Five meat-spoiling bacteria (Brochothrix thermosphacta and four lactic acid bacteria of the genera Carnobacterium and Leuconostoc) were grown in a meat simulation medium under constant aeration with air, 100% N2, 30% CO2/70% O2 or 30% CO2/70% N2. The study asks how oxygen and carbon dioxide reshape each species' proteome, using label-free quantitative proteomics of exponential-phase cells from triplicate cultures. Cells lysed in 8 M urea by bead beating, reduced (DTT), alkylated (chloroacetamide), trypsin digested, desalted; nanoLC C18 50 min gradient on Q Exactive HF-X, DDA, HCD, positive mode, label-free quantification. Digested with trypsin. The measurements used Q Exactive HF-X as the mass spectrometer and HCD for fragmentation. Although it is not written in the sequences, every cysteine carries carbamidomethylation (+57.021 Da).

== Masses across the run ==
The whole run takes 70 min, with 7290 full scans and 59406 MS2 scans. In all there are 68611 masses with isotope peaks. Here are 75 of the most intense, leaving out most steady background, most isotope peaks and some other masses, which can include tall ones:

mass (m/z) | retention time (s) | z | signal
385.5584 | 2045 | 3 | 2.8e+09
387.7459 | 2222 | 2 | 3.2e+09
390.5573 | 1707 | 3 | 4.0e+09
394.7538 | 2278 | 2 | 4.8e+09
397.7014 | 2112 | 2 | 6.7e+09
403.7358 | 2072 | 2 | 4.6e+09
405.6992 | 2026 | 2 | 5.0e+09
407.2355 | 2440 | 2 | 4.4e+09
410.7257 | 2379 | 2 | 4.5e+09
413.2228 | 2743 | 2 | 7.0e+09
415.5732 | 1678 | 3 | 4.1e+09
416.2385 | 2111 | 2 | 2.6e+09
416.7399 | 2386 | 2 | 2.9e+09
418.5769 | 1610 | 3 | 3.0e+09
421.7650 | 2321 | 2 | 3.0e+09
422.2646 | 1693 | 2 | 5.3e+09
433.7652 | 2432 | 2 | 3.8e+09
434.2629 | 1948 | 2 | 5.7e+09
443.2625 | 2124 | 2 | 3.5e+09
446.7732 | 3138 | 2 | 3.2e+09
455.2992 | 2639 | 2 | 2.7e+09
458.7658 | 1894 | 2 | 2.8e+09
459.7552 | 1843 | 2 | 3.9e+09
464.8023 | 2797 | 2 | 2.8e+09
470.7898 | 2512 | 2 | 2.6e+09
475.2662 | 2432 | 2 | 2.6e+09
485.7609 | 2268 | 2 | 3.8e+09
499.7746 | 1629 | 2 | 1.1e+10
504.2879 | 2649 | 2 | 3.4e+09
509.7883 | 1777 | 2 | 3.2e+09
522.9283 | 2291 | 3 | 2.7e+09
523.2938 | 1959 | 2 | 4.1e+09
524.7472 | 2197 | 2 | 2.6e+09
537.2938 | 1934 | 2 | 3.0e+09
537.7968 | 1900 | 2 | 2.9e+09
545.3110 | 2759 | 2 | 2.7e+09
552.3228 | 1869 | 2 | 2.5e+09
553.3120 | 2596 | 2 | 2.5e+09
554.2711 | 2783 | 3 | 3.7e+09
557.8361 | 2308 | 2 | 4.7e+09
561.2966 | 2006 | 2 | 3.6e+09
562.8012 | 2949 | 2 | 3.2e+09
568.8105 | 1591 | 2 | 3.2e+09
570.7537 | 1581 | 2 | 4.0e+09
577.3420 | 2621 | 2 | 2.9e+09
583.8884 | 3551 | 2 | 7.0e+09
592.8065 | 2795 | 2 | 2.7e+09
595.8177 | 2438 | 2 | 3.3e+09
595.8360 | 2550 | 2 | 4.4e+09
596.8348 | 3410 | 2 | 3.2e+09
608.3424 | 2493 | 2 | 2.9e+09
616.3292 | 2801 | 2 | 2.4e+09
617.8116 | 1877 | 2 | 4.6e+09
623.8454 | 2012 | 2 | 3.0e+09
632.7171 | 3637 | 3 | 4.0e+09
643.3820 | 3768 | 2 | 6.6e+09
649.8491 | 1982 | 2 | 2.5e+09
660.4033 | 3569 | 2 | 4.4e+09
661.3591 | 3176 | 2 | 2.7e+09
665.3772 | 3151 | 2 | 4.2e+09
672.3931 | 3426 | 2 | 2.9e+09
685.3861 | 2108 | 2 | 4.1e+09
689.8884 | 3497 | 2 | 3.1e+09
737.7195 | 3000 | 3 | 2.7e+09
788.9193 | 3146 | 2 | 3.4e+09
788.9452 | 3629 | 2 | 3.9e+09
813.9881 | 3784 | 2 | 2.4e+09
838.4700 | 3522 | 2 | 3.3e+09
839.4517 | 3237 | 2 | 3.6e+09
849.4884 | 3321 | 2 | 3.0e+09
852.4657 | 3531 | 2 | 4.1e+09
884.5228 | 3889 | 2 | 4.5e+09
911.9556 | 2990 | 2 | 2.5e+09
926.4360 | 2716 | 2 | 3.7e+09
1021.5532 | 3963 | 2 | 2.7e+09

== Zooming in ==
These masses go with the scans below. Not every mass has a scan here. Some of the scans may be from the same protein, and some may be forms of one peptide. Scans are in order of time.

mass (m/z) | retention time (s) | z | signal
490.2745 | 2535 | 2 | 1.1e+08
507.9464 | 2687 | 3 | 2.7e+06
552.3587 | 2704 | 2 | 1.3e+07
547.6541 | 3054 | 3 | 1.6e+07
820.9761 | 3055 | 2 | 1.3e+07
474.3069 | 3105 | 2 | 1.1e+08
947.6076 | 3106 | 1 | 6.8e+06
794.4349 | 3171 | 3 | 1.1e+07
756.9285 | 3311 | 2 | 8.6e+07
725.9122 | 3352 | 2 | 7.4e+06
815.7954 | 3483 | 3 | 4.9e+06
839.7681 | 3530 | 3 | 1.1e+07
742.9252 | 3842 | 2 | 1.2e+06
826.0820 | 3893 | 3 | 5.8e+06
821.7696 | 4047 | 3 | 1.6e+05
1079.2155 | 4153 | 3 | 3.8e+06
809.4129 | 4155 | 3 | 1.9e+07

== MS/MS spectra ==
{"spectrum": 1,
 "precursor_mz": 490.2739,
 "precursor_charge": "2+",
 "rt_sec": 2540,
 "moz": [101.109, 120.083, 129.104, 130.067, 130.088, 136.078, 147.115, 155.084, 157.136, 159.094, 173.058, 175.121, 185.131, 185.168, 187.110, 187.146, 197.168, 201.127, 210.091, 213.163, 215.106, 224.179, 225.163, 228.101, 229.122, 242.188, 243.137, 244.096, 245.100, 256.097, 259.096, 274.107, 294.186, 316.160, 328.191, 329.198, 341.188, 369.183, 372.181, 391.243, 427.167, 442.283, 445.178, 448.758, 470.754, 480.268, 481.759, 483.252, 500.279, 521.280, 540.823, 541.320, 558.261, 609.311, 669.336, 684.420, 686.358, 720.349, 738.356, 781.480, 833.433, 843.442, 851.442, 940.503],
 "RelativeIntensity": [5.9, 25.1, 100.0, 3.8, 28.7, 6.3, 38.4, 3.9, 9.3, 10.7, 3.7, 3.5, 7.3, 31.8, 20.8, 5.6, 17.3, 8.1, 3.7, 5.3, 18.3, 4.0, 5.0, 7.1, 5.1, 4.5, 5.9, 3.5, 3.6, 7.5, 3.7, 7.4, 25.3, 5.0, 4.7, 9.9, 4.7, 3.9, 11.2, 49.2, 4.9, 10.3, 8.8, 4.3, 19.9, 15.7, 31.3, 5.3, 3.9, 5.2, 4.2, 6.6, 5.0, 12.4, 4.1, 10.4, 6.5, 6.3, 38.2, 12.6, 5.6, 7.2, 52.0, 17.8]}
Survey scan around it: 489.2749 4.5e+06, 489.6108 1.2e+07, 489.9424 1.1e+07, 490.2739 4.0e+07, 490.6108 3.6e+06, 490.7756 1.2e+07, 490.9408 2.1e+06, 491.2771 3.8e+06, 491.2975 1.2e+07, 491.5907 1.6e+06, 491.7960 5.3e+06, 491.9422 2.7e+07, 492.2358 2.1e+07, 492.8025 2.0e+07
Best hit: KLEEWFK
Certainty: 99%
Could also be: n/a
Matched peaks:
mz,ion
129.104,y_1-H2O
851.442,y_6
147.115,y_1
738.356,y_5
481.759,precursor-NH3^2+
130.088,y_1-NH3
294.186,y_2
120.083,Imm-F
480.268,y_3
609.311,y_4
372.181,int(LEE)
159.094,Imm-W
445.178,int(EEW)
686.358,b_5
720.349,y_5-H2O
101.109,a_1
833.433,b_6
483.252,b_4-NH3
225.163,b_2-NH3
558.261,int(LEEW)
427.167,int(EEW-H2O)
242.188,b_2
669.336,b_5-NH3
224.179,b_2-H2O
500.279,b_4
Likely interfering peptide: DGTIAIDPGGKLPGR (3+, m/z 489.61): b_2 173.058, y_1 175.121, b_3 274.107, y_3 329.198, y_4 442.283, y_8 781.480

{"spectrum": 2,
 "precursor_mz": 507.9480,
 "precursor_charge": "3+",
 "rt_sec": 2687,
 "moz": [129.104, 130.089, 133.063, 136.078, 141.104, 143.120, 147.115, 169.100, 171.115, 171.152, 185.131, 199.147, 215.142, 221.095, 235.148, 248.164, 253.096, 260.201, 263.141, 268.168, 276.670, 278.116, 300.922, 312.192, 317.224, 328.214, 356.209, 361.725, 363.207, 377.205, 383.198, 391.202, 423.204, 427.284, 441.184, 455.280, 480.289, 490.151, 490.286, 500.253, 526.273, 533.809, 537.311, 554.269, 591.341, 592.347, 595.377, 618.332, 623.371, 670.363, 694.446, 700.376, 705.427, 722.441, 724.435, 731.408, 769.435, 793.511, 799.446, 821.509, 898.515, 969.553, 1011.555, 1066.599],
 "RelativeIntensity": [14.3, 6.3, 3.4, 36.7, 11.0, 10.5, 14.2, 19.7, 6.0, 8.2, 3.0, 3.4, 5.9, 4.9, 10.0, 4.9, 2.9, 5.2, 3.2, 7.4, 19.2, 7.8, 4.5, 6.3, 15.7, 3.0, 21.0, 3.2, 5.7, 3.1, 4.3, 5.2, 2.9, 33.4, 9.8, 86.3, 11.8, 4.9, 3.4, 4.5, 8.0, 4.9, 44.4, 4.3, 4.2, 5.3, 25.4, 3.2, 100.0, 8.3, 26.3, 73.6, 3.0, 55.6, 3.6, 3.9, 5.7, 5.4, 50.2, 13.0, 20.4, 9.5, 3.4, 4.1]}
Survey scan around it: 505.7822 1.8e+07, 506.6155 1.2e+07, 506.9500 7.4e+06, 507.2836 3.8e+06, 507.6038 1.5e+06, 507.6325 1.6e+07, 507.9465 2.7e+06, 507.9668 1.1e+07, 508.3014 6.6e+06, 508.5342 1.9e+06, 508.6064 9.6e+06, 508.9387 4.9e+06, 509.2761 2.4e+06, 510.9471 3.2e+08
Best hit: not identified

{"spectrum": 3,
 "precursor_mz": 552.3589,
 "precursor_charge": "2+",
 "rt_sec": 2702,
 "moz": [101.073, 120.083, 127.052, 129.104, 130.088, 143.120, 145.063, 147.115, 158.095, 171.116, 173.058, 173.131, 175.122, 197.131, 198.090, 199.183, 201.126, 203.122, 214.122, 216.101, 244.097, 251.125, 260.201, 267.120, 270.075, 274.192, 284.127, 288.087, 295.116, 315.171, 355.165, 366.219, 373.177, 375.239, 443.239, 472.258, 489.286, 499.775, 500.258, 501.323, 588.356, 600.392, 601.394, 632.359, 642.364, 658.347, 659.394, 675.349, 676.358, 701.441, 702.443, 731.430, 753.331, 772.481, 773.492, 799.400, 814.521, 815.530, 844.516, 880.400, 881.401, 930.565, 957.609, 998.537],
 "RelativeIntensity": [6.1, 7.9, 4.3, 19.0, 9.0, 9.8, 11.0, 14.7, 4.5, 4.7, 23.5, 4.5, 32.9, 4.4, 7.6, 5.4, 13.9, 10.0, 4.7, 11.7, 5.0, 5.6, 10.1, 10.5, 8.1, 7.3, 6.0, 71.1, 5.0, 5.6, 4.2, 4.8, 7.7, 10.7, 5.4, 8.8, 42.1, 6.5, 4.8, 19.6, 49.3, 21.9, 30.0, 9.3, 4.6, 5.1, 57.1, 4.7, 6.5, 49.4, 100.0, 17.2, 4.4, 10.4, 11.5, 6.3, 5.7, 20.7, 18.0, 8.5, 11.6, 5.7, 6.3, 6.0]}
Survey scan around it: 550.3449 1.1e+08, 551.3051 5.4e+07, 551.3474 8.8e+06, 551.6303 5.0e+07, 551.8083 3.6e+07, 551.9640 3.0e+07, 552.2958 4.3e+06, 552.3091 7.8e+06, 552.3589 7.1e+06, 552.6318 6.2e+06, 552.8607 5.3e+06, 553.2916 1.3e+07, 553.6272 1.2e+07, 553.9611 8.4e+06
Best hit: RAYQLVLLK
Certainty: 90%
Could also be: n/a
Matched peaks:
mz,ion
129.104,y_1-H2O
844.516,b_7
731.430,b_6
147.115,y_1
260.201,y_2
632.359,b_5
130.088,y_1-NH3
957.609,b_8
101.073,Imm-Q
366.219,b_6^2+
Likely interfering peptide: M[Oxidation]FDKVDQLAVNSIR (3+, m/z 551.30): y_1 175.122, b_2 295.116, y_3 375.239, y_4 489.286, y_5 588.356, y_6 659.394, y_7 772.481, b_7 880.400

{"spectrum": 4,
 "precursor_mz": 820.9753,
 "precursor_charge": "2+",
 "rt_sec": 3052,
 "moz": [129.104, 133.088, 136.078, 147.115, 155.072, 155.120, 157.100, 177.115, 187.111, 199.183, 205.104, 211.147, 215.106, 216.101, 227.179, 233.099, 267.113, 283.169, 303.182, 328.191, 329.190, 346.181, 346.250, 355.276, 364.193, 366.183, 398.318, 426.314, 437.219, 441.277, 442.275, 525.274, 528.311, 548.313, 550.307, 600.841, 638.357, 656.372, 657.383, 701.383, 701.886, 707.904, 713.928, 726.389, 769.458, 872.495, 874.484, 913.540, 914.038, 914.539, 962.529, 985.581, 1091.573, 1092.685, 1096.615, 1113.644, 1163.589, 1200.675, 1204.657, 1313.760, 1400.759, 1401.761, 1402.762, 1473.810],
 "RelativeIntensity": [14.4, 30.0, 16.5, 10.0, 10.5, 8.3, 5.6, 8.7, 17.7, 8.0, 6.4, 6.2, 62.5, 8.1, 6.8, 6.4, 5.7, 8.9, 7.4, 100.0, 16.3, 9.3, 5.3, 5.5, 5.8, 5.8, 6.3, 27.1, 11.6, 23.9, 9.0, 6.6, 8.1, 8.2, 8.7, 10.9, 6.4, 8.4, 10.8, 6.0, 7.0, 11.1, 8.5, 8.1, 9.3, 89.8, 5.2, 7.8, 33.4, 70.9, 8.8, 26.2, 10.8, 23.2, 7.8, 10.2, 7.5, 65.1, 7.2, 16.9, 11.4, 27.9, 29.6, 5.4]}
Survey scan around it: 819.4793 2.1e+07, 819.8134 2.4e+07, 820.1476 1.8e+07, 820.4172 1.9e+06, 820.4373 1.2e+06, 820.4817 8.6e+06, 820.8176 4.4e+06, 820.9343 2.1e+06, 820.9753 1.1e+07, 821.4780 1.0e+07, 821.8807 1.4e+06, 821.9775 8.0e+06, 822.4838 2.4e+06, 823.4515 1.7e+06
Best hit: DVLISQLPNLSDAKK
Certainty: 99%
Could also be: n/a
Matched peaks:
mz,ion
328.191,b_3
872.495,y_8
1200.675,y_11
215.106,b_2
985.581,y_9
441.277,b_4
187.111,a_2
1313.760,y_12
129.104,y_1-H2O
600.841,y_11^2+
657.383,y_12^2+
1113.644,y_10
147.115,y_1
769.458,b_7
442.275,int(LISQ)
713.928,y_13^2+
656.372,b_6
548.313,y_5
528.311,b_5
216.101,int(SQ)
199.183,int(LI-CO)
1096.615,y_10-NH3
227.179,int(LI)
638.357,b_6-H2O
211.147,int(LP)
346.250,y_3

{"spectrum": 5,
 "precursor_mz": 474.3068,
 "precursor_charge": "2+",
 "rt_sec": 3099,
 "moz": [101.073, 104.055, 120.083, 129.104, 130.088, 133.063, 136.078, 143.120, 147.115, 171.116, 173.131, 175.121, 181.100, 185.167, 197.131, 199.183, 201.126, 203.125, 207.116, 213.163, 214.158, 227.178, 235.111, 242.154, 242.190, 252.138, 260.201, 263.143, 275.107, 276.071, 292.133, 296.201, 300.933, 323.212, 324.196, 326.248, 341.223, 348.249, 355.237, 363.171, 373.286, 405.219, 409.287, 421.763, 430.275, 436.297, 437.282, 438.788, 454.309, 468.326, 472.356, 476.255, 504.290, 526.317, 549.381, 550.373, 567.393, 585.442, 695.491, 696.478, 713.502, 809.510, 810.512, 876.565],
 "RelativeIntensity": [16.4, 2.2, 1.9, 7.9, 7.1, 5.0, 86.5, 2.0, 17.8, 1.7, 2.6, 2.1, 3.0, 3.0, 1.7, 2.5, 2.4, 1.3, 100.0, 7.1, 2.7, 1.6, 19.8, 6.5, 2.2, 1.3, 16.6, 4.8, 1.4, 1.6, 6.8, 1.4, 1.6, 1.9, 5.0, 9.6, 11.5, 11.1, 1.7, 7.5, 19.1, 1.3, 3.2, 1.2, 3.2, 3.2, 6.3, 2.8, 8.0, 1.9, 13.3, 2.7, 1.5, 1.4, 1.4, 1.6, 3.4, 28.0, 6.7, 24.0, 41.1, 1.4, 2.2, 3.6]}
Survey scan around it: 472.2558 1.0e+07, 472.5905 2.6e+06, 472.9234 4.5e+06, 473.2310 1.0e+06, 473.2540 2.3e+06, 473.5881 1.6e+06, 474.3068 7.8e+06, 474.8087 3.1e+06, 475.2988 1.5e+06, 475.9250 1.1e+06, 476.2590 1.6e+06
Against scan 3, this peptide measures about 156.10 Da lighter. The peaks in common include scan 3's y_1 and y_2. Shifted by that mass: scan 3's b_5 to 476.255 (b_4 here).
Best hit: AYQLVLLK
Certainty: 99%
Could also be: n/a
Matched peaks:
mz,ion
207.116,a_2
136.078,Imm-Y
713.502,y_6
585.442,y_5
696.478,y_6-NH3
235.111,b_2
373.286,y_3
147.115,y_1
260.201,y_2
101.073,Imm-Q
472.356,y_4
341.223,int(QLV)
326.248,int(LVL)
454.309,int(QLVL)
129.104,y_1-H2O
363.171,b_3
130.088,y_1-NH3
213.163,int(LV)
292.133,int(YQ)
242.154,int(QL)
876.565,y_7
430.275,y_7-NH3^2+
185.167,int(LV-CO)
438.788,y_7^2+
214.158,int(QL-CO)
476.255,b_4
199.183,int(LL-CO)
242.190,y_2-H2O
227.178,int(LL)
504.290,int(YQLV)
405.219,int(YQL)

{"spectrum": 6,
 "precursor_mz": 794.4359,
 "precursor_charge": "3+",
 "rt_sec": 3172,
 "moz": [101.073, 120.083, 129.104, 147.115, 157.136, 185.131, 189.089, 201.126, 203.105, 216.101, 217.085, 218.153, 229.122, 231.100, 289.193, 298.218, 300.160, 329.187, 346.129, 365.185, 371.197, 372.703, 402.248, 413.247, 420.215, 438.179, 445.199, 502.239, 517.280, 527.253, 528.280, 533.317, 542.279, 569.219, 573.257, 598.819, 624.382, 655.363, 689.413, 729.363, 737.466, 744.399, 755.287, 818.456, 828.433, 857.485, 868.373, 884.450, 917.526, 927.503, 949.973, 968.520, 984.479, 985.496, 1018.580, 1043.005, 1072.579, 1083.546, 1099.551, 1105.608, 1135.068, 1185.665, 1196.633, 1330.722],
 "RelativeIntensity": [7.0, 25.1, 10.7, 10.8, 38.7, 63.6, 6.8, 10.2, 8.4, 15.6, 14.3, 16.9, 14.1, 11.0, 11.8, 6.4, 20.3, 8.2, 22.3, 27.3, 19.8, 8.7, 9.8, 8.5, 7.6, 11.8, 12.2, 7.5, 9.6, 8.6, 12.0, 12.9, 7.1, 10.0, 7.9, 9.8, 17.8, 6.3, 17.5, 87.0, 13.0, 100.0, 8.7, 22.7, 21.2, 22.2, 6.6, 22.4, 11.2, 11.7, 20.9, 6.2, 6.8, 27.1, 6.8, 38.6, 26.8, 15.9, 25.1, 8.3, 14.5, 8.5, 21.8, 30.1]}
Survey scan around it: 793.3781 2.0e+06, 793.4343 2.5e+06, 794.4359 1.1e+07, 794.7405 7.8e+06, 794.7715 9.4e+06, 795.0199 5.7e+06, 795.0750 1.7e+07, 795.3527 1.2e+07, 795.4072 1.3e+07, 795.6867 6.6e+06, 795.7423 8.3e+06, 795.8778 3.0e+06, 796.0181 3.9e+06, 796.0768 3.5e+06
Best hit: SEEVQPAKDVLISQLPNLSDAK
Certainty: 99%
Could also be: n/a
Matched peaks:
mz,ion
744.399,y_7
1072.579,y_10
346.129,b_3
857.485,y_8
1196.633,b_11
624.382,int(PAKDVL)
218.153,y_2
1083.546,b_10
217.085,b_2
445.199,b_4
528.280,y_10-NH3^2+
147.115,y_1
129.104,y_1-H2O
201.126,y_2-NH3
598.819,b_11^2+
372.703,y_7^2+
527.253,int(PNLSD)
1185.665,y_11
329.187,int(ISQ)
573.257,b_5
420.215,y_4
542.279,b_10^2+
101.073,Imm-Q
984.479,b_9
1018.580,y_19^2+
189.089,a_2
655.363,b_12^2+
968.520,y_9-NH3

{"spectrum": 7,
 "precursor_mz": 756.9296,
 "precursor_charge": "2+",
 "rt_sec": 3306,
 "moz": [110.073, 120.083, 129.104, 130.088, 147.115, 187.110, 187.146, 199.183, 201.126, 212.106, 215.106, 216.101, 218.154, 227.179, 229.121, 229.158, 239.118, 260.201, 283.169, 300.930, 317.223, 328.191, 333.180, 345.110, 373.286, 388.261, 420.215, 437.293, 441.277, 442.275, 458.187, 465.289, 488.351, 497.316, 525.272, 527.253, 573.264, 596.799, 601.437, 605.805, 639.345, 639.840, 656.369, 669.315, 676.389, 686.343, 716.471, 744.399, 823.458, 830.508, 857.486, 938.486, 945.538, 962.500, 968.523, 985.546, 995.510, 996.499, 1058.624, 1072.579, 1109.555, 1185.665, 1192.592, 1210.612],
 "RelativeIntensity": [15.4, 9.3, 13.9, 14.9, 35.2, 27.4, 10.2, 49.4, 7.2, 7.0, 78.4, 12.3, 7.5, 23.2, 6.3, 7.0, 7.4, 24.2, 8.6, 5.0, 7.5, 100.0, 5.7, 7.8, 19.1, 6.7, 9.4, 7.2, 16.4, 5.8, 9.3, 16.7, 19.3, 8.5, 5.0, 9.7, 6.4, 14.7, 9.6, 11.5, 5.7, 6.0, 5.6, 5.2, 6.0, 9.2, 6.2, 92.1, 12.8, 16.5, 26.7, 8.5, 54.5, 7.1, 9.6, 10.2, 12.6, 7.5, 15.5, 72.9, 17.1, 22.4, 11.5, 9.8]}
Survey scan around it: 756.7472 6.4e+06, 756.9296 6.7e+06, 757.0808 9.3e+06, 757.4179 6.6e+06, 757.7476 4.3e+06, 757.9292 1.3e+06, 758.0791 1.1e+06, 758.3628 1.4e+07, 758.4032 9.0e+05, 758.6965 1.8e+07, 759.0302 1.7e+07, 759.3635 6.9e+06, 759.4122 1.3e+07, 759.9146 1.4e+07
Against scan 4, this peptide measures about 128.09 Da lighter. The peaks in common include scan 4's b_2, b_3, b_4, b_6 and y_1. Moved by the same mass: that scan's y_3 to 218.154 (y_2 here), y_5 to 420.215 (y_4 here), y_8 to 744.399 (y_7 here), y_9 to 857.486 (y_8 here), y_10 to 985.546 (y_9 here).
Best hit: DVLISQLPNLSDAK
Certainty: 99%
Could also be: n/a
Matched peaks:
mz,ion
328.191,b_3
744.399,y_7
215.106,b_2
1072.579,y_10
199.183,int(LI-CO)
147.115,y_1
187.110,a_2
857.486,y_8
227.179,int(LI)
1185.665,y_11
441.277,b_4
130.088,y_1-NH3
129.104,y_1-H2O
216.101,int(SQ)
985.546,y_9
527.253,int(PNLSD)
968.523,y_9-NH3
420.215,y_4
218.154,y_2
201.126,y_2-NH3
212.106,int(PN)
442.275,int(LISQ)
333.180,y_3
639.345,b_6-NH3
656.369,b_6

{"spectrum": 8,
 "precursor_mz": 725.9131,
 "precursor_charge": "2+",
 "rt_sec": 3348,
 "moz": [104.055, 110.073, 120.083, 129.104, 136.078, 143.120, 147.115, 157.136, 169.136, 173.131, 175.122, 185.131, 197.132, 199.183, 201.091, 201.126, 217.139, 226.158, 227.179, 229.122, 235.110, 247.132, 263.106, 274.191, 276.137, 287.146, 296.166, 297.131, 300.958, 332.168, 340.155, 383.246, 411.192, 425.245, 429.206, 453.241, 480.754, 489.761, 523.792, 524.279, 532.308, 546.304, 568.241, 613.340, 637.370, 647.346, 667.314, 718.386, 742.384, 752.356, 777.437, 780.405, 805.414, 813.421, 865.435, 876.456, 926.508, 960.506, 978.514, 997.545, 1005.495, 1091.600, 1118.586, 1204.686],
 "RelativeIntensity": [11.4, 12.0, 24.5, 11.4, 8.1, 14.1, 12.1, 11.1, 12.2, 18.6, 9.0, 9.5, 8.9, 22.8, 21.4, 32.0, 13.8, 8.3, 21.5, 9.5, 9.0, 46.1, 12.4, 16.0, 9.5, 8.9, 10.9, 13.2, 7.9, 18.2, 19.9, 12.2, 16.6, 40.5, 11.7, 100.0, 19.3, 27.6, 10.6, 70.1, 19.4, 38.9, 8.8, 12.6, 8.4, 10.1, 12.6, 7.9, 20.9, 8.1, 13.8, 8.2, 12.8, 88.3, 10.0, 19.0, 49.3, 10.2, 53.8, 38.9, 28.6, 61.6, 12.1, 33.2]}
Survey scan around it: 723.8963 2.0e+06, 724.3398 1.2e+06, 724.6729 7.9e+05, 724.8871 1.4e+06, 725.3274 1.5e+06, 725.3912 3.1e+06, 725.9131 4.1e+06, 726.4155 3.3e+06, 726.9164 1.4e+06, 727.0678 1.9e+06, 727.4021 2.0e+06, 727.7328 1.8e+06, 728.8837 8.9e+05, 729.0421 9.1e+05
Best hit: LIHQDGLSNLLID
Certainty: 65%
Could also be: anything else (confidence 35%)
Matched peaks:
mz,ion
1091.600,b_10
978.514,b_9
247.132,y_2
546.304,b_10^2+
1204.686,b_11
489.761,b_9^2+
199.183,a_2
227.179,b_2
480.754,b_9-H2O^2+
777.437,b_7
110.073,Imm-H
960.506,b_9-H2O
229.122,y_2-H2O

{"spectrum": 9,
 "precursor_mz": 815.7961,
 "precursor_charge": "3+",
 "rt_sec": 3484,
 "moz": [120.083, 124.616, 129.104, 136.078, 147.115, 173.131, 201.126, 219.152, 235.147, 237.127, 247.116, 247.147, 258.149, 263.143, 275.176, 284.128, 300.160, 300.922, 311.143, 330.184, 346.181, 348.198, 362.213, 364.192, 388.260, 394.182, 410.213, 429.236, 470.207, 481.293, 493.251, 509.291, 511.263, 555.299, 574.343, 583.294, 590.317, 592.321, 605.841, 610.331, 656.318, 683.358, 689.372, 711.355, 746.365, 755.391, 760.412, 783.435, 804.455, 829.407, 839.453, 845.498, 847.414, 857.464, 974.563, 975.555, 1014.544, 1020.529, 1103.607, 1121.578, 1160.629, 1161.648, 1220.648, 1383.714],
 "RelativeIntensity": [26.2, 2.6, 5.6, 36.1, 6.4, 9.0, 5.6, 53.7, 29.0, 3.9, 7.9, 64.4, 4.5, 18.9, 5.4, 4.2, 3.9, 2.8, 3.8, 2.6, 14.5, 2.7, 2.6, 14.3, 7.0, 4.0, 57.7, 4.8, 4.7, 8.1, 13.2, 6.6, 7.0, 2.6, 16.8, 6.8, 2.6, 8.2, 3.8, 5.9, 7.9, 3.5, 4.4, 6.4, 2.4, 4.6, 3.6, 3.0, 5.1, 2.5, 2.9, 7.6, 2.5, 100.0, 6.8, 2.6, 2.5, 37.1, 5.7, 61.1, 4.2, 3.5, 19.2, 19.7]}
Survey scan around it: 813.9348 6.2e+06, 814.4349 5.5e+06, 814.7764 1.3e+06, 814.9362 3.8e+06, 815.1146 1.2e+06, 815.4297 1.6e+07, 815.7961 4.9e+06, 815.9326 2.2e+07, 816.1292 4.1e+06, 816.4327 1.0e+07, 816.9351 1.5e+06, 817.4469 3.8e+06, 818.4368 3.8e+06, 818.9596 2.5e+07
Best hit: LGTMEKPASVLTIEGLTLDQVTK as its M+1 isotope
Certainty: 55%
Could also be: anything else (confidence 45%)
Matched peaks:
mz,ion
974.563,y_9
147.115,y_1
1103.607,y_10
129.104,y_1-H2O
804.455,y_7
605.841,b_12-H2O^2+
590.317,y_5
1014.544,b_10

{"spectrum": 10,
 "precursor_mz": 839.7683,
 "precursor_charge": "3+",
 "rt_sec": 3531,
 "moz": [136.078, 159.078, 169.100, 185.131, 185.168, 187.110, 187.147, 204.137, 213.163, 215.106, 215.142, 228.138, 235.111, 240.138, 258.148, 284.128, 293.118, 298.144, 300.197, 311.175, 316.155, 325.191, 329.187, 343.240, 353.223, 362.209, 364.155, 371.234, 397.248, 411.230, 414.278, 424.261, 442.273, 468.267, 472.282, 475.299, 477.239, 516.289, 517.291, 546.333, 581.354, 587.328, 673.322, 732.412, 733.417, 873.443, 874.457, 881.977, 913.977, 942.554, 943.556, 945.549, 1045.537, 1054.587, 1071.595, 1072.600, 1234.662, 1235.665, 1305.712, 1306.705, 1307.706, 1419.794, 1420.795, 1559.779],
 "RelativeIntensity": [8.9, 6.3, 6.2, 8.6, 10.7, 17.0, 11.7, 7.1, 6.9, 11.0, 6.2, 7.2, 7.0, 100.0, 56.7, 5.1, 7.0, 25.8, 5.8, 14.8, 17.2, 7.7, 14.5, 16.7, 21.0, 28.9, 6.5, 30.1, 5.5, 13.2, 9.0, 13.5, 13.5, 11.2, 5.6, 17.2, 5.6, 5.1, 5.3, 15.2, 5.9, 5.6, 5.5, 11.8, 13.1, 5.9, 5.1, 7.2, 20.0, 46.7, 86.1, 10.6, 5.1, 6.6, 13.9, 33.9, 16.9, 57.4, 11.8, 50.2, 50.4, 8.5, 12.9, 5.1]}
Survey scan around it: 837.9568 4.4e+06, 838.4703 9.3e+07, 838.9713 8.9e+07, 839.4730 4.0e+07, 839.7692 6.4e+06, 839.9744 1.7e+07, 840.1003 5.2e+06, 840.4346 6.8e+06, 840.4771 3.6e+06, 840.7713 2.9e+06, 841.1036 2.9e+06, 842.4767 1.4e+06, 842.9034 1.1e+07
Best hit: DVTIFDPAVGTGNLLMTVHNQM[Oxidation]K
Certainty: 55%
Could also be: anything else (confidence 45%)
Matched peaks:
mz,ion
298.144,b_3-H2O
913.977,y_17^2+
316.155,b_3
187.110,a_2
411.230,b_4-H2O
215.106,b_2
881.977,y_17-CH4SO^2+
873.443,y_7
673.322,y_5
1559.779,y_14
Likely interfering peptide: ASVIAYEPIWAIGTGK (2+, m/z 838.47): b_2 159.078, y_2 204.137, b_3 258.148, y_4 362.209, b_4 371.234, b_5 442.273, y_6 546.333, y_7 732.412, y_9 942.554, y_10 1071.595, y_11 1234.662

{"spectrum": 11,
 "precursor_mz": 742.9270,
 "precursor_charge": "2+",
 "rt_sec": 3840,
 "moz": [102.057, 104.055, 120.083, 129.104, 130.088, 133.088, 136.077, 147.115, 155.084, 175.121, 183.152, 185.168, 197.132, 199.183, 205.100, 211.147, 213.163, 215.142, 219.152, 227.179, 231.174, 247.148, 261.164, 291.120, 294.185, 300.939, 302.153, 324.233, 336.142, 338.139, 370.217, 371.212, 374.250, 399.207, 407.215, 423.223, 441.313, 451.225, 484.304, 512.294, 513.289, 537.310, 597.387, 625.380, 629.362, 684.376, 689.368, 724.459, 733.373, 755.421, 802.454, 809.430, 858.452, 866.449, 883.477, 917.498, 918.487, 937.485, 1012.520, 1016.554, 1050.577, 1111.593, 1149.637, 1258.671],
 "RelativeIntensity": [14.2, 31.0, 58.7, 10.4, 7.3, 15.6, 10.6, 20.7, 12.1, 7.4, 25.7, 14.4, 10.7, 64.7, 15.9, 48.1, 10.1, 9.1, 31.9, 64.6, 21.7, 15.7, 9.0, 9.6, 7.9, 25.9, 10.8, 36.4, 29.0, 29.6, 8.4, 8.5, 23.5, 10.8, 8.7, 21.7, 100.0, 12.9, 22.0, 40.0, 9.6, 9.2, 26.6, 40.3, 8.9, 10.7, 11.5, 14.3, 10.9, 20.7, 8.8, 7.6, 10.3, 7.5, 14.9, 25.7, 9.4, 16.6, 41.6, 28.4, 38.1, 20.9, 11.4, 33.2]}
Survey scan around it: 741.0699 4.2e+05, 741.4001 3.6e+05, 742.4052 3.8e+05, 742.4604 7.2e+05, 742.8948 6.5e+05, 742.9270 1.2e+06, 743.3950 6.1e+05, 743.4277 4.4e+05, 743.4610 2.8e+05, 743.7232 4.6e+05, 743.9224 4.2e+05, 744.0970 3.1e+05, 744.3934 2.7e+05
Best hit: LLFVEQAFNYLK
Certainty: 99%
Could also be: n/a
Matched peaks:
mz,ion
199.183,a_2
227.179,b_2
120.083,Imm-F
1012.520,y_8
1258.671,y_10
374.250,b_3
1111.593,y_9
147.115,y_1
755.421,y_6
883.477,y_7
102.057,Imm-E
684.376,y_5
136.077,Imm-Y
129.104,y_1-H2O
537.310,y_4
866.449,y_7-NH3
130.088,y_1-NH3

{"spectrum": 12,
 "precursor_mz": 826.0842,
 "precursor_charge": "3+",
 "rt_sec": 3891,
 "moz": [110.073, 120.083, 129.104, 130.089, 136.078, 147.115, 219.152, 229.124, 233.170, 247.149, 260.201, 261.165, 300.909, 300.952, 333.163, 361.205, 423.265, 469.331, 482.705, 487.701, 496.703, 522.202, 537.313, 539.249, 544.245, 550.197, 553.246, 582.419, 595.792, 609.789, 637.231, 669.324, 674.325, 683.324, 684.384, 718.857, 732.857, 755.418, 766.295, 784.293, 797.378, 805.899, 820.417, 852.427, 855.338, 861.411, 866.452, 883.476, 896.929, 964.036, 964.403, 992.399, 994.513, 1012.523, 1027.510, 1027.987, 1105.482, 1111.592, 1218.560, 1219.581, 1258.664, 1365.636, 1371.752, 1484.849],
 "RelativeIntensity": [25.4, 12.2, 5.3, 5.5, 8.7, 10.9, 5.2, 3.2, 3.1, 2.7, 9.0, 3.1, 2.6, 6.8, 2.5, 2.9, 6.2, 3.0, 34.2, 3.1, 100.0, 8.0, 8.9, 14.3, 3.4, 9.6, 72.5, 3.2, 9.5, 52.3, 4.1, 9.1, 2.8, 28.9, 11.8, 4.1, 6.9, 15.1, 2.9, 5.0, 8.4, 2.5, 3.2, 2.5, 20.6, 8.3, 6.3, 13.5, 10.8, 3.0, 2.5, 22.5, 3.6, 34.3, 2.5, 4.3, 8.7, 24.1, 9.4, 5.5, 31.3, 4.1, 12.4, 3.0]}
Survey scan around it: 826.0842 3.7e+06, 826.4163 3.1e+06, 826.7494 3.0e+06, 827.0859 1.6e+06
Compared with scan 11, this peptide measures about 991.39 Da heavier. The peaks in common include scan 11's y_1, y_4, y_5, y_6, y_7, y_8, y_9 and y_10. Moved by the same mass: scan 11's b_2 to 1218.560 (b_11 here), b_3 to 1365.636 (b_12 here).
Best hit: [Gln->pyro-Glu]-QDEGHSFAHLLFVEQAFNYLK
Certainty: 99%
Could also be: n/a
Matched peaks:
mz,ion
496.703,b_9^2+
553.246,b_10^2+
609.789,b_11^2+
1012.523,y_8
1258.664,y_10
683.324,b_12^2+
110.073,Imm-H
1111.592,y_9
992.399,b_9
855.338,b_8
755.418,y_6
883.476,y_7
1371.752,y_11
120.083,Imm-F
684.384,y_5
147.115,y_1
896.929,b_16^2+
550.197,b_5
1218.560,b_11
260.201,y_2
537.313,y_4
1105.482,b_10
136.078,Imm-Y
797.378,b_14^2+
861.411,b_15^2+
522.202,a_5
732.857,b_13^2+
866.452,y_7-NH3
423.265,y_3
130.089,y_1-NH3
129.104,y_1-H2O
219.152,int(FV-CO)
784.293,b_7
1365.636,b_12
637.231,b_6
994.513,y_8-H2O
544.245,b_10-H2O^2+
229.124,int(VE)
233.170,int(LF-CO)
261.165,int(LF)
487.701,b_9-H2O^2+
1484.849,y_12
766.295,b_7-H2O
674.325,b_12-H2O^2+
247.149,int(FV)
333.163,int(AFN)
964.403,a_9

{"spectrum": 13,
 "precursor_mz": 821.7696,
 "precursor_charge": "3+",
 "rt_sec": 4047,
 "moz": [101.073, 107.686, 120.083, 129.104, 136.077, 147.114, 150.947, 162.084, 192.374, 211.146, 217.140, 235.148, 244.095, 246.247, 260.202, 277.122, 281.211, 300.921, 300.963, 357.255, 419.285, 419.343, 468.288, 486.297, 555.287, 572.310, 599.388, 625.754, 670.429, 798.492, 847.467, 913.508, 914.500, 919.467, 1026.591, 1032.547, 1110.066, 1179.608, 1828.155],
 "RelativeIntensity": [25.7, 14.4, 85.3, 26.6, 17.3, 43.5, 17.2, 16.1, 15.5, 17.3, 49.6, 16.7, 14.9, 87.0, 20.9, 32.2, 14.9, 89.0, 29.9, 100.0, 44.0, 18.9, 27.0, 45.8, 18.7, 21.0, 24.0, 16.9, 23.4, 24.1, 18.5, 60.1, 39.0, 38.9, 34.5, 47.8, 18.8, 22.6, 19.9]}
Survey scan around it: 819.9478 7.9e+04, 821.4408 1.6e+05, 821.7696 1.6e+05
Best hit: SKDIQFEALFEQ[Deamidated]LDQAIEPLK
Certainty: 65%
Could also be: SKDIQFEALFEQLDQAIEPLK as its M+1 isotope (confidence 25%)
Either deamidation, or the instrument picked a heavier isotope.
Matched peaks for the leading candidate:
mz,ion
357.255,y_3
120.083,Imm-F
913.508,y_8
1032.547,b_9
486.297,y_4
147.114,y_1
919.467,b_8
1026.591,y_9
277.122,int(FE)
468.288,y_4-H2O
129.104,y_1-H2O
101.073,Imm-Q
599.388,y_5
670.429,y_6
1179.608,b_10
572.310,b_5
260.202,y_2
555.287,b_5-NH3
211.146,int(PL)
244.095,int(DQ)

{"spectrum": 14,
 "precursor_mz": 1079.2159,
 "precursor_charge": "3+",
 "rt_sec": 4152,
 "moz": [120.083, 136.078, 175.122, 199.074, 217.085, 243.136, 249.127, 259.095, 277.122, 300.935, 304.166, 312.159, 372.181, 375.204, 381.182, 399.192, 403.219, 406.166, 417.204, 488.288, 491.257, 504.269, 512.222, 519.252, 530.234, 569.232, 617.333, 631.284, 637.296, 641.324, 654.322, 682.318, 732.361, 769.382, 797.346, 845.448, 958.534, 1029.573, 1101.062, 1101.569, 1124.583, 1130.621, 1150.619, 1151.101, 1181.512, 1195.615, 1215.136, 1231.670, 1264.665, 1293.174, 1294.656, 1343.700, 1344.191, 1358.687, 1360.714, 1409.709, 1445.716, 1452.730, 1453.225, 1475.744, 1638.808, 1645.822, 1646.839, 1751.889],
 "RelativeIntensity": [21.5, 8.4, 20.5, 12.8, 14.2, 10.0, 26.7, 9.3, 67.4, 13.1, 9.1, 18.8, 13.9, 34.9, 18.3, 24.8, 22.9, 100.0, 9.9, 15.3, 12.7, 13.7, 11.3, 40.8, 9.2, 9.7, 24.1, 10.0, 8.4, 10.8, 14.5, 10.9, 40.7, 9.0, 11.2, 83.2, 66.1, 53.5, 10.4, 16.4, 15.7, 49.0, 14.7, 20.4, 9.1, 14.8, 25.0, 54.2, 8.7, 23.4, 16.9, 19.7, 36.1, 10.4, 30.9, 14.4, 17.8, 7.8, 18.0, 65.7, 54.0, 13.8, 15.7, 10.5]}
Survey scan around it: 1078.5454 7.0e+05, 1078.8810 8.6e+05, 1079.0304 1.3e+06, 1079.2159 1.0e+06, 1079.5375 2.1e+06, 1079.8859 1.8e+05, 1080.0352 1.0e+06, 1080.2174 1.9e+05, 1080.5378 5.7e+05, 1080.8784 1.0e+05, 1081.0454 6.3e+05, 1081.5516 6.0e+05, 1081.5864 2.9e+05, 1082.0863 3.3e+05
Best hit: ESISMTGVEVDDLLVSLSYAGANLQHTPMR as its M+2 isotope
Certainty: 99%
Could also be: n/a
Matched peaks:
mz,ion
1344.191,y_25^2+ M+1
1215.136,y_22^2+
399.192,b_4-H2O
1293.174,y_24^2+
403.219,y_3
175.122,y_1
1343.700,y_25^2+
312.159,b_3-H2O
1453.225,y_27^2+ M+1
1445.716,y_13
1101.569,y_20^2+ M+1
1124.583,y_10
1646.839,y_15 M+1
1195.615,y_11
1150.619,y_21^2+
217.085,b_2
1645.822,y_15
504.269,y_4
199.074,b_2-H2O
641.324,y_5
1358.687,y_12
1101.062,y_20^2+
631.284,b_6-H2O
417.204,b_4
530.234,b_5-H2O
769.382,y_6
1264.665,y_23^2+
136.078,Imm-Y
1452.730,y_27^2+

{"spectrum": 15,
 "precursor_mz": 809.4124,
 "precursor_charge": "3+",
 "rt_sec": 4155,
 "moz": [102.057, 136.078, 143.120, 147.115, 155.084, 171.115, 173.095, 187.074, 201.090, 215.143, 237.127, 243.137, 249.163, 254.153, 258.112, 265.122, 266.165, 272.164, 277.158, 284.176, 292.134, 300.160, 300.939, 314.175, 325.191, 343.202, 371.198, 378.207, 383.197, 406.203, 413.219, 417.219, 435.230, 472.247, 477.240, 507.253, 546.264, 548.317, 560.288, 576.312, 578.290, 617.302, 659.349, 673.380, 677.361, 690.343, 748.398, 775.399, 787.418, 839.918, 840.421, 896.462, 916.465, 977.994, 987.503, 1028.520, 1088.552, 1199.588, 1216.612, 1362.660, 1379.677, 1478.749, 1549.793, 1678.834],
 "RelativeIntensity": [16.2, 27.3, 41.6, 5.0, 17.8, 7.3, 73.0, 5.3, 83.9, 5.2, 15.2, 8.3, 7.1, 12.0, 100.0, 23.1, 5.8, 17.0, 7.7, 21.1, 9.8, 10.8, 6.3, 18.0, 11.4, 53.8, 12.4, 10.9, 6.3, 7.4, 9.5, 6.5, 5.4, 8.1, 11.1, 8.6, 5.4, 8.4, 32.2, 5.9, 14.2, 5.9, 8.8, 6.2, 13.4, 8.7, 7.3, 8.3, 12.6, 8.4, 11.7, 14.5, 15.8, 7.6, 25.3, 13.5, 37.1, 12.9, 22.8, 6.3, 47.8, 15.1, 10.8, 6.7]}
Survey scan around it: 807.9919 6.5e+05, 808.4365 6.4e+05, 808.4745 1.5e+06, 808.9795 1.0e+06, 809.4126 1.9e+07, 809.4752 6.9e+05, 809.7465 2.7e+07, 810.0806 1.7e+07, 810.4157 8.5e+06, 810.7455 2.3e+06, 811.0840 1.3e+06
Best hit: AEGITYLEAVYQTAENIFEHK
Certainty: 99%
Could also be: n/a
Matched peaks:
mz,ion
258.112,b_3
201.090,b_2
173.095,a_2
343.202,a_4
1379.677,y_11
143.120,int(GI-CO)
1088.552,y_9
560.288,y_4
136.078,Imm-Y
987.503,y_8
265.122,int(TY)
1216.612,y_10
284.176,y_2
314.175,int(LEA)
272.164,int(GIT)
102.057,Imm-E
916.465,y_7
237.127,int(TY-CO)
1478.749,y_12
896.462,y_15^2+
1028.520,y_17^2+
1199.588,y_10-NH3
787.418,y_6
371.198,b_4
254.153,int(GIT-H2O)
840.421,y_14^2+ M+1
477.240,int(YLEA)
378.207,int(ITY)
300.160,int(EGI)
1549.793,y_13
292.134,int(YQ)
413.219,y_3
690.343,y_11^2+
507.253,int(TYLE)
839.918,y_14^2+
243.137,int(LE)
775.399,y_13^2+
472.247,b_5
277.158,int(YL)
977.994,y_16^2+
406.203,int(YLE)
748.398,b_7
171.115,int(GI)
249.163,int(YL-CO)
1678.834,y_14
1362.660,y_11-NH3
673.380,y_5
617.302,b_6-H2O
266.165,y_2-H2O
435.230,int(GITY)
187.074,int(EG)
215.143,int(IT)
147.115,y_1

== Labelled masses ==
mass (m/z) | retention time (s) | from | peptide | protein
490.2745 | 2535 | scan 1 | KLEEWFK | Class I SAM-dependent methyltransferase (A0A1D2LXR1)
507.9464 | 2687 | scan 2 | no label | -
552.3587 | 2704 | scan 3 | RAYQLVLLK | Class I SAM-dependent methyltransferase (A0A1D2LXR1)
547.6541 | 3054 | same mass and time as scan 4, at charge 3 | DVLISQLPNLSDAKK | Class I SAM-dependent methyltransferase (A0A1D2LXR1)
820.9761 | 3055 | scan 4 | DVLISQLPNLSDAKK | Class I SAM-dependent methyltransferase (A0A1D2LXR1)
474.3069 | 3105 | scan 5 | AYQLVLLK | Class I SAM-dependent methyltransferase (A0A1D2LXR1)
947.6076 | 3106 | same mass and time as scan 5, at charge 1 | AYQLVLLK | Class I SAM-dependent methyltransferase (A0A1D2LXR1)
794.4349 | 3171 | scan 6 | SEEVQPAKDVLISQLPNLSDAK | Class I SAM-dependent methyltransferase (A0A1D2LXR1)
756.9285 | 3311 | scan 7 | DVLISQLPNLSDAK | Class I SAM-dependent methyltransferase (A0A1D2LXR1)
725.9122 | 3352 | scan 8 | LIHQDGLSNLLID (uncertain) | Class I SAM-dependent methyltransferase (A0A1D2LXR1), if the peptide is right
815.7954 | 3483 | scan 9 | LGTMEKPASVLTIEGLTLDQVTK as its M+1 isotope (uncertain) | DNA-binding response regulator (A0A1D2K8N0), if the peptide is right
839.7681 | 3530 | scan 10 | DVTIFDPAVGTGNLLMTVHNQM[Oxidation]K (uncertain) | Class I SAM-dependent methyltransferase (A0A1D2LXR1), if the peptide is right
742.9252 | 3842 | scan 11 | LLFVEQAFNYLK | Class I SAM-dependent methyltransferase (A0A1D2LXR1)
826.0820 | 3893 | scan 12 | [Gln->pyro-Glu]-QDEGHSFAHLLFVEQAFNYLK | Class I SAM-dependent methyltransferase (A0A1D2LXR1)
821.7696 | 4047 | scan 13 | SKDIQFEALFEQ[Deamidated]LDQAIEPLK (uncertain) | Class I SAM-dependent methyltransferase (A0A1D2LXR1)
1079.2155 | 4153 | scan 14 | ESISMTGVEVDDLLVSLSYAGANLQHTPMR as its M+2 isotope | Class I SAM-dependent methyltransferase (A0A1D2LXR1)
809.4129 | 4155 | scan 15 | AEGITYLEAVYQTAENIFEHK | Class I SAM-dependent methyltransferase (A0A1D2LXR1)

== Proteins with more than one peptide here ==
- Scans 1, 3, 4, 5, 6, 7, 11, 12, 13, 14 and 15: 11 peptides of Class I SAM-dependent methyltransferase (BTBSAS_10280, A0A1D2LXR1). These scans cover residues 2-22, 24-44, 77-85, 145-174, 214-234, 293-315 and 322-328 of its 330 residues. Scans 8 and 10 may belong here too.